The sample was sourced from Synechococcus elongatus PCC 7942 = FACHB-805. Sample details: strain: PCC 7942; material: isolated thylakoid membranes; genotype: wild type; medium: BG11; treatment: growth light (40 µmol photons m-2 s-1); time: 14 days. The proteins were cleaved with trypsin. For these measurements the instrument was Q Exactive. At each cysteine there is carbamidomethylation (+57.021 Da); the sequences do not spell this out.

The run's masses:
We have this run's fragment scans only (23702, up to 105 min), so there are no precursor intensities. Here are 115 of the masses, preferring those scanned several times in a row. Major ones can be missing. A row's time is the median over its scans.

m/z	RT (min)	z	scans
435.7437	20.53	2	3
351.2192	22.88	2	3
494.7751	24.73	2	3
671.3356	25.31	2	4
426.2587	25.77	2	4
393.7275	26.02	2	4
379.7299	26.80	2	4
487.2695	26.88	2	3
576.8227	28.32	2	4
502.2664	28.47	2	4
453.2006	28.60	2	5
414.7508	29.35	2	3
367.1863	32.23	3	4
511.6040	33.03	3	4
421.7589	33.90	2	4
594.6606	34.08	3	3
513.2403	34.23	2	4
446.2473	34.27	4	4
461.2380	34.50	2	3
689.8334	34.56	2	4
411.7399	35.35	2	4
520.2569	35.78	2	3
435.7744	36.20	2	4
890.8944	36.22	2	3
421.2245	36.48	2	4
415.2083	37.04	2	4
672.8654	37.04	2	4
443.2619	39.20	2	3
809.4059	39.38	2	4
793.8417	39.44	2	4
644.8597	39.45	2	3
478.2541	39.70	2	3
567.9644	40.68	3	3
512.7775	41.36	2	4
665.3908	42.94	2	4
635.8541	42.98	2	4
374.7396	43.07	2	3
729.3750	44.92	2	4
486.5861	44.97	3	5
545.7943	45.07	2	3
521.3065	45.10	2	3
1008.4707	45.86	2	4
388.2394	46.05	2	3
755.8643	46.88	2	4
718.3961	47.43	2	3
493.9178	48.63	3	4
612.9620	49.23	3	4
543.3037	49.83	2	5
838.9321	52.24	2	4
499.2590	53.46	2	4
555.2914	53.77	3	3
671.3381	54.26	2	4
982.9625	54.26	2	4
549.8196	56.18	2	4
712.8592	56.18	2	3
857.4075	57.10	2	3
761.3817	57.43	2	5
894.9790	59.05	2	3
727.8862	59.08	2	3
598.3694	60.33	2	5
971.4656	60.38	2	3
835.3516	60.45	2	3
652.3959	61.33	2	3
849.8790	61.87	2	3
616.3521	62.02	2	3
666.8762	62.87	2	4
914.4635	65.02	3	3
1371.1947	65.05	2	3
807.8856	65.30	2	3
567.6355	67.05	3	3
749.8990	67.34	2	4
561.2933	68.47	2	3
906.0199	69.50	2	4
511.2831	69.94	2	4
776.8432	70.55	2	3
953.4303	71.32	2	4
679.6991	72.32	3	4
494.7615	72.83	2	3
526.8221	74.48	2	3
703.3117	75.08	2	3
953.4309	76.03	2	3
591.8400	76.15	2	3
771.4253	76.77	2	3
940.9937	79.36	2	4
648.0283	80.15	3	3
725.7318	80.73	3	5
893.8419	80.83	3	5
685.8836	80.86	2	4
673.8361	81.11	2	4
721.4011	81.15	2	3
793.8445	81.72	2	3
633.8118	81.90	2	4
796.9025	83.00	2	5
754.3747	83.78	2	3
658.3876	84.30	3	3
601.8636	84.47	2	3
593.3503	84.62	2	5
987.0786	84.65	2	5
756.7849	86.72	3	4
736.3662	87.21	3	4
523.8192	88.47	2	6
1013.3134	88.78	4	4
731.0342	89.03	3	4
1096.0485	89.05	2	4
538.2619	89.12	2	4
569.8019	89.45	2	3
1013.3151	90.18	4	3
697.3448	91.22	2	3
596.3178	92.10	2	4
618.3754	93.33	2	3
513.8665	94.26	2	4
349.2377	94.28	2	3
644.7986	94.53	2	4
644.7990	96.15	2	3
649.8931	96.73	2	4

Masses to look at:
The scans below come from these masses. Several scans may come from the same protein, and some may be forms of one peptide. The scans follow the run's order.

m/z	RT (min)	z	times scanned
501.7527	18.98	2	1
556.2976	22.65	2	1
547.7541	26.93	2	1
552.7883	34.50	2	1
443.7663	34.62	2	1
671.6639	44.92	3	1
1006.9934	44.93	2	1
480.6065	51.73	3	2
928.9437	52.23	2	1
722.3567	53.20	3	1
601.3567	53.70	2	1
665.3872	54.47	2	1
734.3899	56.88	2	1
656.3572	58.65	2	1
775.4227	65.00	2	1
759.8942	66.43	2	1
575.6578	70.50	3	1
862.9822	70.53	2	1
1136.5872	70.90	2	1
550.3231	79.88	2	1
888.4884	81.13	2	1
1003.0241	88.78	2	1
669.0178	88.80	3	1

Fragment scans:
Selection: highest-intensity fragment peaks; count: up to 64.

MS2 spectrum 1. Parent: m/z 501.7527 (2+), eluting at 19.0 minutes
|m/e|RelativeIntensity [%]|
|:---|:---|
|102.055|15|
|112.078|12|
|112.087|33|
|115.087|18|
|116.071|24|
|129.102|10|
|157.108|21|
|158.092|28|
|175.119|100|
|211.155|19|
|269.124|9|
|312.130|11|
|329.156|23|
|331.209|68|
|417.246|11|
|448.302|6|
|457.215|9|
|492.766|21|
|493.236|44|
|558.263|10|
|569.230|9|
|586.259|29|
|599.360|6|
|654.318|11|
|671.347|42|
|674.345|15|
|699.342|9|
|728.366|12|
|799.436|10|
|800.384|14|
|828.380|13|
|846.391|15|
Assignments: 175.119 -> y1+ +R | 417.246 -> y3+ +LE | 674.345 -> y5+ +QE | 846.391 -> y7+ +GD | 329.156 -> b3+ +RGD | 457.215 -> b4+ +Q | 586.259 -> b5+ +E | 699.342 -> b6+ +L | 828.380 -> b7+ +E | 157.108 -> y1-H2O+ | 158.092 -> y1-NH3+ | 312.130 -> b3-NH3+ | 569.230 -> b5-NH3+ | 558.263 -> a5+ | 671.347 -> a6+ | 800.384 -> a7+ | 493.236 -> precursor-NH3++ | 102.055 -> imm. E | 112.087 -> imm. R-NH3
Top hit: RGDQELER
How sure: confident, 99%
Competing matches: none

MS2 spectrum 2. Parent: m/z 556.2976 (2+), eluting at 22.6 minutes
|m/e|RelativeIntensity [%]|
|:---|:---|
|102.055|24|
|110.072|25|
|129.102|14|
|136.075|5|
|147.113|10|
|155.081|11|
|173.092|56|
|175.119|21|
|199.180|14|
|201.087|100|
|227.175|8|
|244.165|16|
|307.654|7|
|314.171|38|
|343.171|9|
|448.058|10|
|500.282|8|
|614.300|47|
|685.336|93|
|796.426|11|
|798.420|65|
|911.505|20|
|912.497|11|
Assignments: 175.119 -> y1+ +R | 614.300 -> y5+ | 307.654 -> y5++ | 685.336 -> y6+ +A | 343.171 -> y6++ | 798.420 -> y7+ +L | 911.505 -> y8+ +I | 201.087 -> b2+ +AE | 314.171 -> b3+ +I | 173.092 -> a2+ | 199.180 -> int IL-CO | 227.175 -> int IL | 102.055 -> imm. E | 110.072 -> imm. H
Top hit: AEILASQHSR
How sure: confident, 99%
Competing matches: none

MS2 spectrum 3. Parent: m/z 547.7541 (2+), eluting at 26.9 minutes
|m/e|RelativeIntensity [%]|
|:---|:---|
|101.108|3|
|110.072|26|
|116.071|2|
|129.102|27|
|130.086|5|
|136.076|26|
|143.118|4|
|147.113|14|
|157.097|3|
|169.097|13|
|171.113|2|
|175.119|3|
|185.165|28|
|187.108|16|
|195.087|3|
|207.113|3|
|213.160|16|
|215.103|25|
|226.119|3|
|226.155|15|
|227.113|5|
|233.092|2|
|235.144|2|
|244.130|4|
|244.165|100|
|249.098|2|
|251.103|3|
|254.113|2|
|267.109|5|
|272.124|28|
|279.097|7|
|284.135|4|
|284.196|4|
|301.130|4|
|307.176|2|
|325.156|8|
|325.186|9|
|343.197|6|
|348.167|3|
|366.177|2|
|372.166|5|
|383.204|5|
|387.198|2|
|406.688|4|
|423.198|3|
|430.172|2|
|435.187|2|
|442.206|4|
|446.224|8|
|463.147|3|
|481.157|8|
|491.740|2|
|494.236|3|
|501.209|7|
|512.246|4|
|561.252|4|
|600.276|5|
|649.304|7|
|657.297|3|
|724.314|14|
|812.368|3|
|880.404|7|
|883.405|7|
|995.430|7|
Assignments: 147.113 -> y1+ +K | 244.165 -> y2+ +P | 446.224 -> y4+ +SD | 561.252 -> y5+ +D | 724.314 -> y6+ +Y | 880.404 -> y8+ +GV | 995.430 -> y9+ +D | 215.103 -> b2+ +VD | 272.124 -> b3+ +G | 129.102 -> y1-H2O+ | 130.086 -> y1-NH3+ | 226.155 -> y2-H2O+ | 254.113 -> b3-H2O+ | 187.108 -> a2+ | 244.130 -> a3+ | 157.097 -> int GV | 251.103 -> int YD-CO | 279.097 -> int YD | 435.187 -> int DGVY | 481.157 -> int YDSD | 101.108 -> imm. K | 136.076 -> imm. Y
Top hit: VDGVYDSDPK
How sure: confident, 99%
Competing matches: none

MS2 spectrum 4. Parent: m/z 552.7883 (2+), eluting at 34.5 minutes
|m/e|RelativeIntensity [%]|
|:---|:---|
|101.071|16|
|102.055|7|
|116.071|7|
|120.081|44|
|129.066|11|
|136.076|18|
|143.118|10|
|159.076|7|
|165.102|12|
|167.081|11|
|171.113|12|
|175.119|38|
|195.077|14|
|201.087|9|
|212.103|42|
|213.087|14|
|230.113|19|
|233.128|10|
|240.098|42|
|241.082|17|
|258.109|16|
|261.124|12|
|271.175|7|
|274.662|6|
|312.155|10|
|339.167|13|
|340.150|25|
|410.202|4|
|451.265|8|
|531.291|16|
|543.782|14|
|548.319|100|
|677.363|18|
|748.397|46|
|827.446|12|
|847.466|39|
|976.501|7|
Assignments: 175.119 -> y1+ +R | 451.265 -> y3+ +YI | 548.319 -> y4+ +P | 274.662 -> y4++ | 677.363 -> y5+ +E | 748.397 -> y6+ +A | 847.466 -> y7+ +V | 976.501 -> y8+ +E | 258.109 -> b2+ +QE | 271.175 -> y2-NH3+ | 531.291 -> y4-NH3+ | 240.098 -> b2-H2O+ | 241.082 -> b2-NH3+ | 339.167 -> b3-H2O+ | 340.150 -> b3-NH3+ | 410.202 -> b4-H2O+ | 101.071 -> a1+ | 230.113 -> a2+ | 543.782 -> precursor-H2O++ | 143.118 -> int VA-CO | 171.113 -> int VA | 201.087 -> int AE | 233.128 -> int PY-CO | 261.124 -> int PY | 102.055 -> imm. E | 136.076 -> imm. Y
Top hit: QEVAEPYIR
How sure: confident, 99%
Competing matches: none

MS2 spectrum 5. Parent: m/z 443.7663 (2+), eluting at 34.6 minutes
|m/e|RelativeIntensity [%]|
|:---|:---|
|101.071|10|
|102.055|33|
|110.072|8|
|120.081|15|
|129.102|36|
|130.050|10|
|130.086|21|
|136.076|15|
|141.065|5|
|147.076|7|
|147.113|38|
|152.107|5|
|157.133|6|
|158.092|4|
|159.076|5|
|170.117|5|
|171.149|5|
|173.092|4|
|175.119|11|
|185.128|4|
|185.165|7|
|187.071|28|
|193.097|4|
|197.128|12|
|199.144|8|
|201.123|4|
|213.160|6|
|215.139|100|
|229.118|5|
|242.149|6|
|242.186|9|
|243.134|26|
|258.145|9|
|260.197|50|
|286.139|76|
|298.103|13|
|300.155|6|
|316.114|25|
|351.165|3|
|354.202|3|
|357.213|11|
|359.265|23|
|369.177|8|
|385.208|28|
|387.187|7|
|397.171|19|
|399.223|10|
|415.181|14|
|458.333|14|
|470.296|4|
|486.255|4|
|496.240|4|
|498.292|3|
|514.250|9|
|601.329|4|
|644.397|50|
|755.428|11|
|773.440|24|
Assignments: 147.113 -> y1+ +K | 260.197 -> y2+ +L | 359.265 -> y3+ +V | 458.333 -> y4+ +V | 644.397 -> y6+ +GE | 773.440 -> y7+ +E | 243.134 -> b2+ +LE | 300.155 -> b3+ +G | 129.102 -> y1-H2O+ | 130.086 -> y1-NH3+ | 242.186 -> y2-H2O+ | 755.428 -> y7-H2O+ | 215.139 -> a2+ | 159.076 -> int EG-CO | 171.149 -> int VV-CO | 185.165 -> int VL-CO | 187.071 -> int EG | 199.144 -> int VV | 201.123 -> int EV-CO | 213.160 -> int VL | 229.118 -> int EV | 286.139 -> int GEV | 298.103 -> int EGE-H2O | 316.114 -> int EGE | 385.208 -> int GEVV | 415.181 -> int EGEV | 102.055 -> imm. E
Top hit: LEGEVVLK
How sure: confident, 99%
Competing matches: none

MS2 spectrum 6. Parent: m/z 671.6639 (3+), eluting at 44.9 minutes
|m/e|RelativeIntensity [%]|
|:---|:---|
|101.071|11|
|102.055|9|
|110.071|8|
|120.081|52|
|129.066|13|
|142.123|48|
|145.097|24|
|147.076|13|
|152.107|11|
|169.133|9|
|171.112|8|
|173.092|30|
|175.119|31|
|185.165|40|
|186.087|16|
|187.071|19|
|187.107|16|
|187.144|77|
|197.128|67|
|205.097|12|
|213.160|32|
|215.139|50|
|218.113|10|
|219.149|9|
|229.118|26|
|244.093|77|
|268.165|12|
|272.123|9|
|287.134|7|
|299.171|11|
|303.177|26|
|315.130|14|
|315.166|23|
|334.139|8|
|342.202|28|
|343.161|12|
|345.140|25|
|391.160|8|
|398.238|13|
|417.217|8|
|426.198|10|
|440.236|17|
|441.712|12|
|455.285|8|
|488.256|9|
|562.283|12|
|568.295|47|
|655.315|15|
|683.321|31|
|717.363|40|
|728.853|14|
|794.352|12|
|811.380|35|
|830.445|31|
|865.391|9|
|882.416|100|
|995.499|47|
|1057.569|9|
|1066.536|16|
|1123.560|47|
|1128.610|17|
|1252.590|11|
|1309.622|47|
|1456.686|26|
Assignments: 175.119 -> y1+ +R | 303.177 -> y2+ +Q | 440.236 -> y3+ +H | 568.295 -> y4+ +Q | 683.321 -> y5+ +D | 811.380 -> y6+ +Q | 882.416 -> y7+ +A | 441.712 -> y7++ | 995.499 -> y8+ +I | 1066.536 -> y9+ +A | 1123.560 -> y10+ +G | 562.283 -> y10++ | 1309.622 -> y12+ +GE | 655.315 -> y12++ | 1456.686 -> y13+ +F | 728.853 -> y13++ | 215.139 -> b2+ +IT | 794.352 -> y6-NH3+ | 865.391 -> y7-NH3+ | 197.128 -> b2-H2O+ | 268.165 -> b3-H2O+ | 187.144 -> a2+ | 129.066 -> int AG | 145.097 -> int TA-CO | 173.092 -> int TA | 187.071 -> int GE | 205.097 -> int FG | 244.093 -> int QD | 272.123 -> int GDV | 315.130 -> int AQD | 334.139 -> int FGE | 343.161 -> int AGDV | 345.140 -> int TAGD | 391.160 -> int FGEG | 101.071 -> imm. Q | 102.055 -> imm. E | 110.071 -> imm. H | 120.081 -> imm. F
Top hit: ITAGDVFGEGAIAQDQHQR
How sure: confident, 99%
Competing matches: none

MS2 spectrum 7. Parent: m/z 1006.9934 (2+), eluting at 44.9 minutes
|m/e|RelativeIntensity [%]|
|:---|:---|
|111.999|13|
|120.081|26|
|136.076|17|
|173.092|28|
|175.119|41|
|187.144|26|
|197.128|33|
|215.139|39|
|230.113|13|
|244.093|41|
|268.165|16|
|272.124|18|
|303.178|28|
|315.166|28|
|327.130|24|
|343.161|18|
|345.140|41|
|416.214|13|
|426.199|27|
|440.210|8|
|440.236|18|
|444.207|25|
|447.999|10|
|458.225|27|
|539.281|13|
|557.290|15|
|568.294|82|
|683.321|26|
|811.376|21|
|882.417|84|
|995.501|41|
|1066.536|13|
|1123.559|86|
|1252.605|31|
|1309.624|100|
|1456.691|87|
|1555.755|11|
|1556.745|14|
The same neutral mass as scan 6, in a different charge state and at about the same time. Recurring here: that scan's y5+, y6+, y7+, y8+, y9+, y10+, y12+ and y13+.
Assignments: 175.119 -> y1+ +R | 303.178 -> y2+ +Q | 440.236 -> y3+ +H | 568.294 -> y4+ +Q | 683.321 -> y5+ +D | 811.376 -> y6+ +Q | 882.417 -> y7+ +A | 995.501 -> y8+ +I | 1066.536 -> y9+ +A | 1123.559 -> y10+ +G | 1252.605 -> y11+ +E | 1309.624 -> y12+ +G | 1456.691 -> y13+ +F | 1555.755 -> y14+ +V | 215.139 -> b2+ +IT | 458.225 -> b5+ +AGD | 557.290 -> b6+ +V | 197.128 -> b2-H2O+ | 268.165 -> b3-H2O+ | 440.210 -> b5-H2O+ | 539.281 -> b6-H2O+ | 187.144 -> a2+ | 173.092 -> int TA | 230.113 -> int TAG | 244.093 -> int QD | 272.124 -> int GDV | 343.161 -> int AGDV | 345.140 -> int TAGD | 120.081 -> imm. F | 1556.745 -> y14+ 13C
Top hit: ITAGDVFGEGAIAQDQHQR
How sure: confident, 99%
Competing matches: none

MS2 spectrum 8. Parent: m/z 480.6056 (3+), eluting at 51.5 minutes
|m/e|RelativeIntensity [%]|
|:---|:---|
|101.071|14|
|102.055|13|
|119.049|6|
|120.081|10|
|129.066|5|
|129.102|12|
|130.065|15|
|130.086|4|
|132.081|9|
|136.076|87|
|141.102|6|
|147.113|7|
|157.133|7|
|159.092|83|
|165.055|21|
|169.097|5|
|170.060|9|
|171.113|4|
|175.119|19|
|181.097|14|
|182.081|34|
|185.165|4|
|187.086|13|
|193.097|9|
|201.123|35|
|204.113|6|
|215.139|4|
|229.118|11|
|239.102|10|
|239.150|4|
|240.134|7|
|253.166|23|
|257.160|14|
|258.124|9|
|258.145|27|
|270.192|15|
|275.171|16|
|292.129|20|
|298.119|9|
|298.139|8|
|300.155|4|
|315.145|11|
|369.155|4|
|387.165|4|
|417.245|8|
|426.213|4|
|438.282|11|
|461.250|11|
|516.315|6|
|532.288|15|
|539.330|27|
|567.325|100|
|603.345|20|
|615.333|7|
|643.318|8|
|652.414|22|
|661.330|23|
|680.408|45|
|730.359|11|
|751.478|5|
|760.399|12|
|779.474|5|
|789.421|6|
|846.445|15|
Assignments: 147.113 -> y1+ +K | 275.171 -> y2+ +Q | 461.250 -> y3+ +W | 532.288 -> y4+ +A | 661.330 -> y5+ +E | 760.399 -> y6+ +V | 270.192 -> b2+ +IR | 438.282 -> b4+ +PA | 567.325 -> b5+ +E | 680.408 -> b6+ +I | 779.474 -> b7+ +V | 129.102 -> y1-H2O+ | 130.086 -> y1-NH3+ | 257.160 -> y2-H2O+ | 258.145 -> y2-NH3+ | 643.318 -> y5-H2O+ | 253.166 -> b2-NH3+ | 175.119 -> b3-H2O++ | 539.330 -> a5+ | 652.414 -> a6+ | 751.478 -> a7+ | 141.102 -> int PA-CO | 169.097 -> int PA | 201.123 -> int VE-CO | 229.118 -> int VE | 258.124 -> int AW | 298.139 -> int PAE | 300.155 -> int VEA | 315.145 -> int WQ | 369.155 -> int EAW-H2O | 387.165 -> int EAW | 101.071 -> imm. Q | 102.055 -> imm. E | 159.092 -> imm. W
Top hit: IRPAEIVEAWQK
How sure: confident, 99%
Competing matches: none

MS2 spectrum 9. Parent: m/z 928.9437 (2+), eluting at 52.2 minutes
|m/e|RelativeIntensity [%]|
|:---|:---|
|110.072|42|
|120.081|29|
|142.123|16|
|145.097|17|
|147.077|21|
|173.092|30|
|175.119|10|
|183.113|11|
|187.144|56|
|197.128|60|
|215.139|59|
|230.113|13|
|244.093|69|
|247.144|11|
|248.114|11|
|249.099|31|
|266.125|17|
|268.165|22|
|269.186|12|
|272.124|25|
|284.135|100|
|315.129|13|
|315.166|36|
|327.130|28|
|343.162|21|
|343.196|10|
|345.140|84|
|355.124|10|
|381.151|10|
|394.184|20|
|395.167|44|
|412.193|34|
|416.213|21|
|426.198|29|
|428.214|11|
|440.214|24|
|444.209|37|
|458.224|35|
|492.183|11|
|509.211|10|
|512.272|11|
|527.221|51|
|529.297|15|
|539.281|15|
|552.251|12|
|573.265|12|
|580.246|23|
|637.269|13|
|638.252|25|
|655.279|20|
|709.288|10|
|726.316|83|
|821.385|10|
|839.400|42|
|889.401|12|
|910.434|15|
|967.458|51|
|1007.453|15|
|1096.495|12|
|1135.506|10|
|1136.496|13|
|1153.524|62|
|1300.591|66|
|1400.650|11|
Relative to scan 6, the neutral mass is about 156.10 Da lighter. Shared peaks include scan 6's b2+. Shifted by that mass: that scan's y2+ to 147.077 (y1+ here), y3+ to 284.135 (y2+ here), y4+ to 412.193 (y3+ here), y5+ to 527.221 (y4+ here), y6+ to 655.279 (y5+ here).
Assignments: 147.077 -> y1+ +Q | 284.135 -> y2+ +H | 412.193 -> y3+ +Q | 527.221 -> y4+ +D | 655.279 -> y5+ +Q | 726.316 -> y6+ +A | 839.400 -> y7+ +I | 910.434 -> y8+ +A | 967.458 -> y9+ +G | 1096.495 -> y10+ +E | 1153.524 -> y11+ +G | 1300.591 -> y12+ +F | 215.139 -> b2+ +IT | 343.196 -> b4+ +AG | 458.224 -> b5+ +D | 266.125 -> y2-H2O+ | 394.184 -> y3-H2O+ | 395.167 -> y3-NH3+ | 509.211 -> y4-H2O+ | 637.269 -> y5-H2O+ | 638.252 -> y5-NH3+ | 709.288 -> y6-NH3+ | 821.385 -> y7-H2O+ | 1135.506 -> y11-H2O+ | 1136.496 -> y11-NH3+ | 197.128 -> b2-H2O+ | 268.165 -> b3-H2O+ | 440.214 -> b5-H2O+ | 539.281 -> b6-H2O+ | 187.144 -> a2+ | 145.097 -> int TA-CO | 173.092 -> int TA | 230.113 -> int TAG | 244.093 -> int QD | 247.144 -> int VF | 272.124 -> int GDV | 315.129 -> int AQD | 343.162 -> int AGDV | 345.140 -> int TAGD | 381.151 -> int DQH | 428.214 -> int IAQD | 110.072 -> imm. H | 120.081 -> imm. F
Top hit: ITAGDVFGEGAIAQDQHQ
How sure: confident, 99%
Competing matches: none

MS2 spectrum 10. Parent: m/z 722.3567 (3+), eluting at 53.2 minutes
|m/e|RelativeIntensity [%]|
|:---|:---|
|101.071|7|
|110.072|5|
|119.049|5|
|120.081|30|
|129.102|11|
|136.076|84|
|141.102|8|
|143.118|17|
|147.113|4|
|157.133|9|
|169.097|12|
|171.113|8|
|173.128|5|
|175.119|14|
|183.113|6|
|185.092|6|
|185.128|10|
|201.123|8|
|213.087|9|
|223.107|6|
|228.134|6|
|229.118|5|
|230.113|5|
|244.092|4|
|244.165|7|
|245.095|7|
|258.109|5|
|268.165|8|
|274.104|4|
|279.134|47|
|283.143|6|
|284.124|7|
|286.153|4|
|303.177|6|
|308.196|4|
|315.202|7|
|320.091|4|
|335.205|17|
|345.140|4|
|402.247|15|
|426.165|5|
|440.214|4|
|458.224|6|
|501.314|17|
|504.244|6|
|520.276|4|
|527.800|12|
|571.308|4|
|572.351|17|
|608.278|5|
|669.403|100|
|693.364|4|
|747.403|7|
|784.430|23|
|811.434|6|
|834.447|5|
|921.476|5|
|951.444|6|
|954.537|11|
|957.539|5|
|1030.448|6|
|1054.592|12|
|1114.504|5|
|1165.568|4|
Assignments: 175.119 -> y1+ +R | 303.177 -> y2+ +Q | 402.247 -> y3+ +V | 501.314 -> y4+ +V | 572.351 -> y5+ +A | 669.403 -> y6+ +P | 335.205 -> y6++ | 784.430 -> y7+ +D | 954.537 -> y9+ +GI | 201.123 -> b2+ +LS | 458.224 -> b5+ +GEA | 571.308 -> b6+ +L | 286.153 -> y2-NH3+ | 183.113 -> b2-H2O+ | 440.214 -> b5-H2O+ | 1030.448 -> b11-H2O+ | 173.128 -> a2+ | 141.102 -> int PA-CO | 143.118 -> int GI-CO | 157.133 -> int AL-CO | 169.097 -> int PA | 171.113 -> int GI | 185.092 -> int DP-CO | 185.128 -> int AL | 213.087 -> int DP | 228.134 -> int VQ | 229.118 -> int ID | 244.092 -> int GDA | 258.109 -> int GEA | 268.165 -> int PAV | 274.104 -> int SGE | 284.124 -> int DPA | 320.091 -> int M[Oxidation]GD | 345.140 -> int SGEA | 101.071 -> imm. Q | 136.076 -> imm. Y
Top hit: LSGEALM[Oxidation]GDASYGIDPAVVQR
How sure: confident, 99%
Competing matches: none

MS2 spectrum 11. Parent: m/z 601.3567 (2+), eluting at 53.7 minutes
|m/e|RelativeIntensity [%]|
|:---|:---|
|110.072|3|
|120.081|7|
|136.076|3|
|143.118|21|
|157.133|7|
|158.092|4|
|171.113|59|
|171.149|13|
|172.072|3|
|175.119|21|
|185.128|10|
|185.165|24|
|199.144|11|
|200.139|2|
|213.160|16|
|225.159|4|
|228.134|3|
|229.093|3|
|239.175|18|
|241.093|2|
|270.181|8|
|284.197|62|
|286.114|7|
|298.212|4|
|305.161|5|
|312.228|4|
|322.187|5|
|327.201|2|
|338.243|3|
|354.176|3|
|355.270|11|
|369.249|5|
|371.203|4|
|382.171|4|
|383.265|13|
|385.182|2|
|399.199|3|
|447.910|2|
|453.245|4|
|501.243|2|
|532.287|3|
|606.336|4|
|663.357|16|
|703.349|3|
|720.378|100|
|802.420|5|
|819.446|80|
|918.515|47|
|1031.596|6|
Assignments: 175.119 -> y1+ +R | 322.187 -> y2+ +F | 606.336 -> y5+ +GNI | 663.357 -> y6+ +G | 720.378 -> y7+ +G | 819.446 -> y8+ +V | 918.515 -> y9+ +V | 1031.596 -> y10+ +I | 171.113 -> b2+ +VA | 284.197 -> b3+ +I | 383.265 -> b4+ +V | 158.092 -> y1-NH3+ | 305.161 -> y2-NH3+ | 532.287 -> y4-NH3+ | 703.349 -> y7-NH3+ | 802.420 -> y8-NH3+ | 143.118 -> a2+ | 355.270 -> a4+ | 157.133 -> int AI-CO | 171.149 -> int VV-CO | 172.072 -> int GN | 185.128 -> int AI | 185.165 -> int IV-CO | 199.144 -> int VV | 200.139 -> int NI-CO | 213.160 -> int IV | 228.134 -> int NI | 229.093 -> int GGN | 286.114 -> int GGGN | 312.228 -> int IVV | 369.249 -> int IVVG | 120.081 -> imm. F
Top hit: VAIVVGGGNIFR
How sure: confident, 99%
Competing matches: none

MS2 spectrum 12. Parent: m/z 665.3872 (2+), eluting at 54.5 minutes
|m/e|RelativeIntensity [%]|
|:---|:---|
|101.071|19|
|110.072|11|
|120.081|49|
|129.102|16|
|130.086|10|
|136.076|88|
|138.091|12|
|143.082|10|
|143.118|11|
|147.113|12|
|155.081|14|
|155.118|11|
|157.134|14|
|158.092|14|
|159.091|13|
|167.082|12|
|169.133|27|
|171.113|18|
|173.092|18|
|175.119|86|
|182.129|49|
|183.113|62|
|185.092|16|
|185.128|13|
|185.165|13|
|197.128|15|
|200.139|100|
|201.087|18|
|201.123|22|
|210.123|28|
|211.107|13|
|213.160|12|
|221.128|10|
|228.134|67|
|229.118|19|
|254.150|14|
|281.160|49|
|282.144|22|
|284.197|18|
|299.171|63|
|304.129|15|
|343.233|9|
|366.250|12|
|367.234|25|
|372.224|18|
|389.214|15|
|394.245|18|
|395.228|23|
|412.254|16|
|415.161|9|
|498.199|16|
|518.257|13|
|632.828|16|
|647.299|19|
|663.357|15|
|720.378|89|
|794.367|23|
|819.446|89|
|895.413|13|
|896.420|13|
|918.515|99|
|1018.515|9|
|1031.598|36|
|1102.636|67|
Relative to scan 11, this peptide measures about 128.06 Da heavier. The peaks in common include that scan's y1+, y6+, y7+, y8+, y9+ and y10+. Shifted by that mass: scan 11's b2+ to 299.171 (b3+ here), b3+ to 412.254 (b4+ here).
Assignments: 175.119 -> y1+ +R | 663.357 -> y6+ | 720.378 -> y7+ +G | 819.446 -> y8+ +V | 918.515 -> y9+ +V | 1031.598 -> y10+ +I | 1102.636 -> y11+ +A | 228.134 -> b2+ +QV | 299.171 -> b3+ +A | 412.254 -> b4+ +I | 158.092 -> y1-NH3+ | 210.123 -> b2-H2O+ | 211.107 -> b2-NH3+ | 281.160 -> b3-H2O+ | 282.144 -> b3-NH3+ | 394.245 -> b4-H2O+ | 395.228 -> b4-NH3+ | 101.071 -> a1+ | 200.139 -> a2+ | 143.118 -> int VA-CO | 157.134 -> int AI-CO | 171.113 -> int VA | 185.128 -> int AI | 185.165 -> int IV-CO | 213.160 -> int IV | 284.197 -> int VAI | 120.081 -> imm. F
Top hit: QVAIVVGGGNIFR
How sure: confident, 99%
Competing matches: none

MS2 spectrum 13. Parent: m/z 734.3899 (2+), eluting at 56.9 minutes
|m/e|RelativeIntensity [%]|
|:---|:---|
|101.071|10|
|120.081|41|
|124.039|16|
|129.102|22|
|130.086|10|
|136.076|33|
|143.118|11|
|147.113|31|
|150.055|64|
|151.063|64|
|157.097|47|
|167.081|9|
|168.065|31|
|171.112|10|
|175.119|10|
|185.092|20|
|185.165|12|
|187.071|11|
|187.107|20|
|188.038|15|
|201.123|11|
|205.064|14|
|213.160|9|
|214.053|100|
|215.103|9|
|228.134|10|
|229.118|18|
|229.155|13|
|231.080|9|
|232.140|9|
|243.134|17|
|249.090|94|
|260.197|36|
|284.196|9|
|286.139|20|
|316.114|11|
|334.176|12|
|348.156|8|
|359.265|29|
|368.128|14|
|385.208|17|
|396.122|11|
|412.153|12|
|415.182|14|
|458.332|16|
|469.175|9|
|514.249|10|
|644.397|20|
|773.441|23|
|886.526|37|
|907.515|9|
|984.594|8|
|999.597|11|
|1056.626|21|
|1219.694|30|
Relative to scan 5, the neutral mass is about 581.25 Da heavier. The peaks in common include that scan's y1+, y2+, y3+, y4+, y6+ and y7+.
Assignments: 147.113 -> y1+ +K | 260.197 -> y2+ +L | 359.265 -> y3+ +V | 458.332 -> y4+ +V | 644.397 -> y6+ +GE | 773.441 -> y7+ +E | 886.526 -> y8+ +L | 1056.626 -> y10+ +GL | 1219.694 -> y11+ +Y | 249.090 -> b2+ +TM[Oxidation] | 412.153 -> b3+ +Y | 469.175 -> b4+ +G | 129.102 -> y1-H2O+ | 130.086 -> y1-NH3+ | 185.092 -> b2-CH4SO+ | 231.080 -> b2-H2O+ | 348.156 -> b3-CH4SO+ | 284.196 -> int GLL | 286.139 -> int GEV | 316.114 -> int EGE | 334.176 -> int YGL | 368.128 -> int M[Oxidation]YG | 385.208 -> int GEVV | 415.182 -> int EGEV | 136.076 -> imm. Y
Top hit: TM[Oxidation]YGLLEGEVVLK
How sure: confident, 99%
Competing matches: none

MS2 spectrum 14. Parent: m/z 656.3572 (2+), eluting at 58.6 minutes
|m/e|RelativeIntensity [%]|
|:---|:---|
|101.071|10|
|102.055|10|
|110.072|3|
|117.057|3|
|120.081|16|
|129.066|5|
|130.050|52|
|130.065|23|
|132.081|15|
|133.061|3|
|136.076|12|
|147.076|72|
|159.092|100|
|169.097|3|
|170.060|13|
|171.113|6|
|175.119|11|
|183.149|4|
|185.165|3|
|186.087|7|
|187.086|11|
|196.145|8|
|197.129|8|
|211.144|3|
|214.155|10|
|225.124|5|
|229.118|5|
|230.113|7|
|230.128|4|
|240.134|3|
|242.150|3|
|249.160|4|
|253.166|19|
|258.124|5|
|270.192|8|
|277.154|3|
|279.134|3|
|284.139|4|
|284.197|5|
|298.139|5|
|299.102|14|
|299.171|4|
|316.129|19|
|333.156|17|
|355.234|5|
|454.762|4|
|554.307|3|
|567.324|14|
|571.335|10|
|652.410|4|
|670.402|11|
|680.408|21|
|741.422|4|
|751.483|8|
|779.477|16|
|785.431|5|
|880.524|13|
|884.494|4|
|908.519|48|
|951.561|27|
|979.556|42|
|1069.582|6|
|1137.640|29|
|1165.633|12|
Against scan 8, the neutral mass is about 128.10 Da lighter. Recurring here: that scan's b2+, b5+, b6+ and b7+. Shifted by that mass: scan 8's y2+ to 147.076 (y1+ here), y3+ to 333.156 (y2+ here).
Assignments: 147.076 -> y1+ +Q | 333.156 -> y2+ +W | 270.192 -> b2+ +IR | 567.324 -> b5+ +PAE | 680.408 -> b6+ +I | 779.477 -> b7+ +V | 908.519 -> b8+ +E | 454.762 -> b8++ | 979.556 -> b9+ +A | 1165.633 -> b10+ +W | 129.066 -> y1-H2O+ | 130.050 -> y1-NH3+ | 316.129 -> y2-NH3+ | 253.166 -> b2-NH3+ | 652.410 -> a6+ | 751.483 -> a7+ | 880.524 -> a8+ | 951.561 -> a9+ | 1137.640 -> a10+ | 169.097 -> int PA | 229.118 -> int VE | 230.128 -> int AW-CO | 258.124 -> int AW | 298.139 -> int PAE | 101.071 -> imm. Q | 102.055 -> imm. E | 159.092 -> imm. W
Top hit: IRPAEIVEAWQ
How sure: confident, 99%
Competing matches: none

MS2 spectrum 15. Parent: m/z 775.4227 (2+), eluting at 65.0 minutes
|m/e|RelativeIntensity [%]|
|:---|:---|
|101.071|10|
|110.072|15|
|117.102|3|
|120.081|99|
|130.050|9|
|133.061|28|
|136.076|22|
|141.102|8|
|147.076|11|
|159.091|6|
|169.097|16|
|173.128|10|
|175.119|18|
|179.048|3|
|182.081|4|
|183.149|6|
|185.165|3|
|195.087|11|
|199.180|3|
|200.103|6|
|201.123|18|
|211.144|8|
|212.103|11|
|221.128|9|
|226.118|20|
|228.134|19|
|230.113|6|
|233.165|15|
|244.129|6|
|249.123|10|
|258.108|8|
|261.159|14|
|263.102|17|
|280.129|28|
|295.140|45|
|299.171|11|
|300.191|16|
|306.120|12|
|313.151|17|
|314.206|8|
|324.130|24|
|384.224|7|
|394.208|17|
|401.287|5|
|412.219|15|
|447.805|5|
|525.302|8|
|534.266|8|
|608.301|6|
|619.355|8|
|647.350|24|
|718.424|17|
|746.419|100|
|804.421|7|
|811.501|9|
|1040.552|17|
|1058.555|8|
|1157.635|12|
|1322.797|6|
Assignments: 133.061 -> y1+ +N | 280.129 -> y2+ +F | 804.421 -> y8+ | 195.087 -> b2+ +HG | 324.130 -> b3+ +E | 534.266 -> b5+ +PL | 647.350 -> b6+ +L | 746.419 -> b7+ +V | 1058.555 -> b11+ | 1157.635 -> b12+ +V | 263.102 -> y2-NH3+ | 306.120 -> b3-H2O+ | 1040.552 -> b11-H2O+ | 619.355 -> a6+ | 718.424 -> a7+ | 141.102 -> int PA-CO | 169.097 -> int PA | 183.149 -> int PL-CO | 211.144 -> int PL | 226.118 -> int PAG | 233.165 -> int IF-CO | 244.129 -> int GSV | 261.159 -> int IF | 300.191 -> int SVI | 313.151 -> int PAGS | 412.219 -> int PAGSV | 525.302 -> int PAGSVI | 110.072 -> imm. H | 120.081 -> imm. F
Top hit: HGEPLLVPAGSVIFN
How sure: confident, 99%
Competing matches: none

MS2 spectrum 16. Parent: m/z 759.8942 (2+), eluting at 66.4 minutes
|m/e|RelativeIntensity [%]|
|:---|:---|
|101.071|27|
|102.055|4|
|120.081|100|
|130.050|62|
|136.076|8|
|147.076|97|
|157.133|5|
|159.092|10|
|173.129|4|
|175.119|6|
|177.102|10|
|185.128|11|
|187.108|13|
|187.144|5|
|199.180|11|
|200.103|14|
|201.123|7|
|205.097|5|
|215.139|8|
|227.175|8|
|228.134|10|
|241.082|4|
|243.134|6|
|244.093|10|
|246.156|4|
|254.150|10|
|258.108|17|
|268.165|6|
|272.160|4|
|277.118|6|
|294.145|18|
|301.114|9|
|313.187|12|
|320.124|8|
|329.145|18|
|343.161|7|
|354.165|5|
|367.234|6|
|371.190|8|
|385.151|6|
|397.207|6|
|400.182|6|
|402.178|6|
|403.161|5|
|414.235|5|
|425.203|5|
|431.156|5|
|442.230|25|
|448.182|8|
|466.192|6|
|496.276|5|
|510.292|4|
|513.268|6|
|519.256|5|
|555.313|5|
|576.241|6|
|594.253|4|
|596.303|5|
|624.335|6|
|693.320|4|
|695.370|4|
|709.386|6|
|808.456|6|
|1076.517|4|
Assignments: 147.076 -> y1+ +Q | 294.145 -> y2+ +F | 466.192 -> y4+ +DG | 594.253 -> y5+ +Q | 693.320 -> y6+ +V | 185.128 -> b2+ +IA | 313.187 -> b3+ +Q | 442.230 -> b4+ +E | 555.313 -> b5+ +I | 130.050 -> y1-NH3+ | 277.118 -> y2-NH3+ | 448.182 -> y4-H2O+ | 576.241 -> y5-H2O+ | 425.203 -> b4-NH3+ | 709.386 -> b7-H2O+ | 808.456 -> b8-H2O+ | 157.133 -> a2+ | 414.235 -> a4+ | 173.129 -> int TV-CO | 177.102 -> int GF-CO | 200.103 -> int AQ | 201.123 -> int TV | 205.097 -> int GF | 215.139 -> int EI-CO | 228.134 -> int VQ | 243.134 -> int EI | 244.093 -> int QD | 254.150 -> int ATV-H2O | 258.108 -> int QE | 272.160 -> int ATV | 301.114 -> int QDG | 320.124 -> int DGF | 329.145 -> int AQE | 343.161 -> int VQD | 371.190 -> int QEI | 400.182 -> int VQDG | 101.071 -> imm. Q | 102.055 -> imm. E | 120.081 -> imm. F
Top hit: IAQEIATVVQDGFQ
How sure: confident, 99%
Competing matches: none

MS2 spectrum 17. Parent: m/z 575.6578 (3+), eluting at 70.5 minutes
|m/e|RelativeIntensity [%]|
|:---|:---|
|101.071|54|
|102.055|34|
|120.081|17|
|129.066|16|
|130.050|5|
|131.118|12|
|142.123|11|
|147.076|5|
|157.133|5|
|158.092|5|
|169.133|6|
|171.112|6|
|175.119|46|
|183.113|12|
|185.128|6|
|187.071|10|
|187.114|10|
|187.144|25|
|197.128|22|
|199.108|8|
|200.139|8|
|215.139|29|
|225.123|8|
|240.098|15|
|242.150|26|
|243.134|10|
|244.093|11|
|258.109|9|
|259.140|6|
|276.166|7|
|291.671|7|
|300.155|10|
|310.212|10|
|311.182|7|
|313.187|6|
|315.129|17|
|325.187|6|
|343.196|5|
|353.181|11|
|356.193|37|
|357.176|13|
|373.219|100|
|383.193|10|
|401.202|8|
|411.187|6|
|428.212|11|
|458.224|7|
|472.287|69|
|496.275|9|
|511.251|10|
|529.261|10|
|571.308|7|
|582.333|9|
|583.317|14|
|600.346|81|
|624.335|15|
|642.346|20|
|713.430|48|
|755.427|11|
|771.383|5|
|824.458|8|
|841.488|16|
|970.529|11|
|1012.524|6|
Assignments: 175.119 -> y1+ +R | 276.166 -> y2+ +T | 373.219 -> y3+ +P | 187.114 -> y3++ | 472.287 -> y4+ +V | 600.346 -> y5+ +Q | 713.430 -> y6+ +L | 841.488 -> y7+ +Q | 970.529 -> y8+ +E | 215.139 -> b2+ +IT | 571.308 -> b5+ +LQD | 642.346 -> b6+ +A | 755.427 -> b7+ +L | 1012.524 -> b9+ +EQ | 158.092 -> y1-NH3+ | 259.140 -> y2-NH3+ | 356.193 -> y3-NH3+ | 582.333 -> y5-H2O+ | 583.317 -> y5-NH3+ | 291.671 -> y5-H2O++ | 824.458 -> y7-NH3+ | 197.128 -> b2-H2O+ | 310.212 -> b3-H2O+ | 624.335 -> b6-H2O+ | 187.144 -> a2+ | 157.133 -> int AL-CO | 171.112 -> int PT-CO | 185.128 -> int AL | 187.071 -> int DA | 199.108 -> int PT | 225.123 -> int LE-H2O | 240.098 -> int EQ-H2O | 242.150 -> int LQ | 243.134 -> int LE | 244.093 -> int QD | 258.109 -> int EQ | 300.155 -> int DAL | 315.129 -> int QDA | 325.187 -> int QVP | 343.196 -> int TLQ | 357.176 -> int LQD | 428.212 -> int LQDA | 458.224 -> int TLQD | 101.071 -> imm. Q | 102.055 -> imm. E
Top hit: ITLQDALEQLQVPTR
How sure: confident, 99%
Competing matches: none

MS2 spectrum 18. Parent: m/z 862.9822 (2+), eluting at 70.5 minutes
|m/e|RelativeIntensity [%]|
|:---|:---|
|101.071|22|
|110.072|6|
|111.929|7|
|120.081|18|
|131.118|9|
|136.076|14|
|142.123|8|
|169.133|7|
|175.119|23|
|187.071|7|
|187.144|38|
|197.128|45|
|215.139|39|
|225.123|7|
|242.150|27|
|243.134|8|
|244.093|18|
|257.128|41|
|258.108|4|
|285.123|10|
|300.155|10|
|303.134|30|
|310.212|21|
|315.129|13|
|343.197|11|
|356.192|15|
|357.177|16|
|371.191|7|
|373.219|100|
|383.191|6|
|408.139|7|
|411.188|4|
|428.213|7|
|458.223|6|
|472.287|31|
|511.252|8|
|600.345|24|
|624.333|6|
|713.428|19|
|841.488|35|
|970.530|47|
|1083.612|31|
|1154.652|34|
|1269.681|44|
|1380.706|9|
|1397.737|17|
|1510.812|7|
Same neutral mass as scan 17, at another charge and at about the same time. The peaks in common include scan 17's b2+, y1+, y3+, y4+, y5+, y6+, y7+ and y8+.
Assignments: 175.119 -> y1+ +R | 373.219 -> y3+ +PT | 472.287 -> y4+ +V | 600.345 -> y5+ +Q | 713.428 -> y6+ +L | 841.488 -> y7+ +Q | 970.530 -> y8+ +E | 1083.612 -> y9+ +L | 1154.652 -> y10+ +A | 1269.681 -> y11+ +D | 1397.737 -> y12+ +Q | 1510.812 -> y13+ +L | 215.139 -> b2+ +IT | 356.192 -> y3-NH3+ | 1380.706 -> y12-NH3+ | 197.128 -> b2-H2O+ | 310.212 -> b3-H2O+ | 624.333 -> b6-H2O+ | 187.144 -> a2+ | 187.071 -> int DA | 225.123 -> int LE-H2O | 242.150 -> int LQ | 243.134 -> int LE | 244.093 -> int QD | 258.108 -> int EQ | 300.155 -> int DAL | 315.129 -> int QDA | 343.197 -> int TLQ | 357.177 -> int LQD | 371.191 -> int LEQ | 428.213 -> int LQDA | 458.223 -> int TLQD | 101.071 -> imm. Q
Top hit: ITLQDALEQLQVPTR
How sure: confident, 99%
Competing matches: none

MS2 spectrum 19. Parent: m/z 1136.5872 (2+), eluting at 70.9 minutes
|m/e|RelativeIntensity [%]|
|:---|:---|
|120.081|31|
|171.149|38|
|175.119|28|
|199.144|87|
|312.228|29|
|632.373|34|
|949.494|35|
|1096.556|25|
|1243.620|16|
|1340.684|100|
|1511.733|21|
Assignments: 175.119 -> y1+ +R | 632.373 -> y6+ | 949.494 -> y9+ +TTD | 1096.556 -> y10+ +F | 1243.620 -> y11+ +F | 1340.684 -> y12+ +P | 199.144 -> b2+ +VV | 312.228 -> b3+ +I | 171.149 -> a2+ | 120.081 -> imm. F
Top hit: VVIFGSGTGNPFFTTDTTAALR
How sure: probable, 90%
Competing matches: none

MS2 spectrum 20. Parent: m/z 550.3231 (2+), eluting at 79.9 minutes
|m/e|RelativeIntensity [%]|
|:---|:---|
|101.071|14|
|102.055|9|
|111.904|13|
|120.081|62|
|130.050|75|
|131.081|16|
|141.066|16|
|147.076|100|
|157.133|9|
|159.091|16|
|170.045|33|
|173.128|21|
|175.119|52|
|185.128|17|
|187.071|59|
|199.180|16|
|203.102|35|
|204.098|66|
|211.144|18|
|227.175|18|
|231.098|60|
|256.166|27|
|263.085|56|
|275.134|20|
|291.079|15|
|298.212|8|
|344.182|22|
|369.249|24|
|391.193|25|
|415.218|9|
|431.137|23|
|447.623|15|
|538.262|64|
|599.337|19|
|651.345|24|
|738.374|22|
Assignments: 147.076 -> y1+ +Q | 204.098 -> y2+ +G | 275.134 -> y3+ +A | 231.098 -> b2+ +TE | 344.182 -> b3+ +L | 599.337 -> b6+ +LAA | 130.050 -> y1-NH3+ | 187.071 -> y2-NH3+ | 203.102 -> a2+ | 157.133 -> int LA-CO | 185.128 -> int LA | 199.180 -> int LL-CO | 227.175 -> int LL | 256.166 -> int LAA | 298.212 -> int LLA | 369.249 -> int LLAA | 101.071 -> imm. Q | 102.055 -> imm. E
Top hit: TELLAALLAGQ
How sure: confident, 99%
Competing matches: none

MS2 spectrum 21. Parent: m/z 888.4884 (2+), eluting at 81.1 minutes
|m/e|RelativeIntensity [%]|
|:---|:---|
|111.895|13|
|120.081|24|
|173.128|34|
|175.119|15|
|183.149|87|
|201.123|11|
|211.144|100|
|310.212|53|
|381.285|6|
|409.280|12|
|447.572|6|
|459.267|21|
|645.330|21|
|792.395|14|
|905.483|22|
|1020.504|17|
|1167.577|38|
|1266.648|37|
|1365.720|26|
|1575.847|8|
Assignments: 175.119 -> y1+ +R | 459.267 -> y4+ +GNI | 645.330 -> y6+ +GE | 792.395 -> y7+ +F | 905.483 -> y8+ +L | 1020.504 -> y9+ +D | 1167.577 -> y10+ +F | 1266.648 -> y11+ +V | 1365.720 -> y12+ +V | 1575.847 -> y14+ +PI | 201.123 -> b2+ +SI | 173.128 -> a2+ | 183.149 -> int IP-CO | 211.144 -> int IP | 310.212 -> int PIV | 409.280 -> int PIVV | 120.081 -> imm. F
Top hit: SIPIVVFDLFGEGNIR
How sure: confident, 99%
Competing matches: none

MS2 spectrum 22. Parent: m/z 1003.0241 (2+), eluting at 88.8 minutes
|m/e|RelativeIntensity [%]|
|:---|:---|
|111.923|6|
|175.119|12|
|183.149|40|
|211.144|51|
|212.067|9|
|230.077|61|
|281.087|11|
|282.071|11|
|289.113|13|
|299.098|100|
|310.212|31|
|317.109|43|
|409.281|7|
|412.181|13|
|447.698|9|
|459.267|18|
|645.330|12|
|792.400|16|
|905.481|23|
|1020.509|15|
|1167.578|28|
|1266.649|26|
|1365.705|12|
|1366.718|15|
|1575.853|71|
Against scan 21, this peptide measures about 229.07 Da heavier. Shared peaks include that scan's y6+, y7+, y8+, y9+, y10+, y11+, y12+ and y14+.
Assignments: 175.119 -> y1+ +R | 459.267 -> y4+ +GNI | 645.330 -> y6+ +GE | 792.400 -> y7+ +F | 905.481 -> y8+ +L | 1020.509 -> y9+ +D | 1167.578 -> y10+ +F | 1266.649 -> y11+ +V | 1365.705 -> y12+ +V | 1575.853 -> y14+ +PI | 230.077 -> b2+ +DN | 317.109 -> b3+ +S | 212.067 -> b2-H2O+ | 299.098 -> b3-H2O+ | 412.181 -> b4-H2O+ | 289.113 -> a3+ | 183.149 -> int IP-CO | 211.144 -> int IP | 310.212 -> int PIV | 409.281 -> int PIVV | 1366.718 -> y12+ 13C
Top hit: DNSIPIVVFDLFGEGNIR
How sure: confident, 99%
Competing matches: none

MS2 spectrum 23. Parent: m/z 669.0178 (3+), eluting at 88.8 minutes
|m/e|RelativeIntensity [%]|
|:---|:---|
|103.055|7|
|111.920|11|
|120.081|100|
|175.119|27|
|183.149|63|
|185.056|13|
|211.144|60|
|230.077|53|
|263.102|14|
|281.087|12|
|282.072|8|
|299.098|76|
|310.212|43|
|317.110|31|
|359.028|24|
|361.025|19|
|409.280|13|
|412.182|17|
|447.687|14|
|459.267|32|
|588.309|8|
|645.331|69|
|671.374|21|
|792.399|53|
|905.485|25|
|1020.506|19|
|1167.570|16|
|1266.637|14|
Same neutral mass as scan 22, at another charge and at about the same time. The peaks in common include that scan's y1+, y4+, y6+, y7+, y8+, y9+, y10+ and y11+.
Assignments: 175.119 -> y1+ +R | 459.267 -> y4+ +GNI | 588.309 -> y5+ +E | 645.331 -> y6+ +G | 792.399 -> y7+ +F | 905.485 -> y8+ +L | 1020.506 -> y9+ +D | 1167.570 -> y10+ +F | 1266.637 -> y11+ +V | 230.077 -> b2+ +DN | 317.110 -> b3+ +S | 299.098 -> b3-H2O+ | 412.182 -> b4-H2O+ | 183.149 -> int IP-CO | 211.144 -> int IP | 263.102 -> int FD | 310.212 -> int PIV | 409.280 -> int PIVV | 671.374 -> int PIVVFD | 120.081 -> imm. F
Top hit: DNSIPIVVFDLFGEGNIR
How sure: confident, 99%
Competing matches: none

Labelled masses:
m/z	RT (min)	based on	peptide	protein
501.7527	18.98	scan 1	RGDQELER	Cyclic nucleotide-binding domain (cNMP-BD) protein (Q54777)
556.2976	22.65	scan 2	AEILASQHSR	HlyC/CorC family transporter (Q31RV0)
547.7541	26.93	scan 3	VDGVYDSDPK	pyrH
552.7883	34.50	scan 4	QEVAEPYIR	pyrH
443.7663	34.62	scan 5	LEGEVVLK	Cyclic nucleotide-binding domain (cNMP-BD) protein (Q54777)
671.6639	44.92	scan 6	ITAGDVFGEGAIAQDQHQR	Cyclic nucleotide-binding domain (cNMP-BD) protein (Q54777)
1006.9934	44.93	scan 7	ITAGDVFGEGAIAQDQHQR	Cyclic nucleotide-binding domain (cNMP-BD) protein (Q54777)
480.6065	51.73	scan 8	IRPAEIVEAWQK	Cyclic nucleotide-binding domain (cNMP-BD) protein (Q54777)
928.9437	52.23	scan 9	ITAGDVFGEGAIAQDQHQ	Cyclic nucleotide-binding domain (cNMP-BD) protein (Q54777)
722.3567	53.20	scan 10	LSGEALM[Oxidation]GDASYGIDPAVVQR	pyrH
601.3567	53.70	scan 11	VAIVVGGGNIFR	pyrH
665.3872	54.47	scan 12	QVAIVVGGGNIFR	pyrH
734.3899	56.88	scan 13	TM[Oxidation]YGLLEGEVVLK	Cyclic nucleotide-binding domain (cNMP-BD) protein (Q54777)
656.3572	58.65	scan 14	IRPAEIVEAWQ	Cyclic nucleotide-binding domain (cNMP-BD) protein (Q54777)
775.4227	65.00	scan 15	HGEPLLVPAGSVIFN	Cyclic nucleotide-binding domain (cNMP-BD) protein (Q54777)
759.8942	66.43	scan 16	IAQEIATVVQDGFQ	pyrH
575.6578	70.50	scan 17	ITLQDALEQLQVPTR	pyrH
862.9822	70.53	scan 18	ITLQDALEQLQVPTR	pyrH
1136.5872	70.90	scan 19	VVIFGSGTGNPFFTTDTTAALR	pyrH
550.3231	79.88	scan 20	TELLAALLAGQ	HlyC/CorC family transporter (Q31RV0)
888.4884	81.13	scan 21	SIPIVVFDLFGEGNIR	pyrH
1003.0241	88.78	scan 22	DNSIPIVVFDLFGEGNIR	pyrH
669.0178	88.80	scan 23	DNSIPIVVFDLFGEGNIR	pyrH

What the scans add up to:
- Scans 1, 5, 6, 7, 8, 9, 13, 14 and 15: 8 peptides of Cyclic nucleotide-binding domain (cNMP-BD) protein (Synpcc7942_1957, Q54777). These scans cover residues 20-46 and 53-92 of its 145 residues.
- Scans 2 and 20: 2 peptides of HlyC/CorC family transporter (Synpcc7942_0187, Q31RV0). These scans cover residues 218-227 and 245-255 of its 347 residues.
- Scans 3, 4, 10, 11, 12, 16, 17, 18, 19, 21, 22 and 23: 10 peptides of Uridylate kinase (pyrH, Q31QY1). These scans cover residues 10-56, 83-97, 105-113, 125-146, 161-170 and 204-221 of its 240 residues.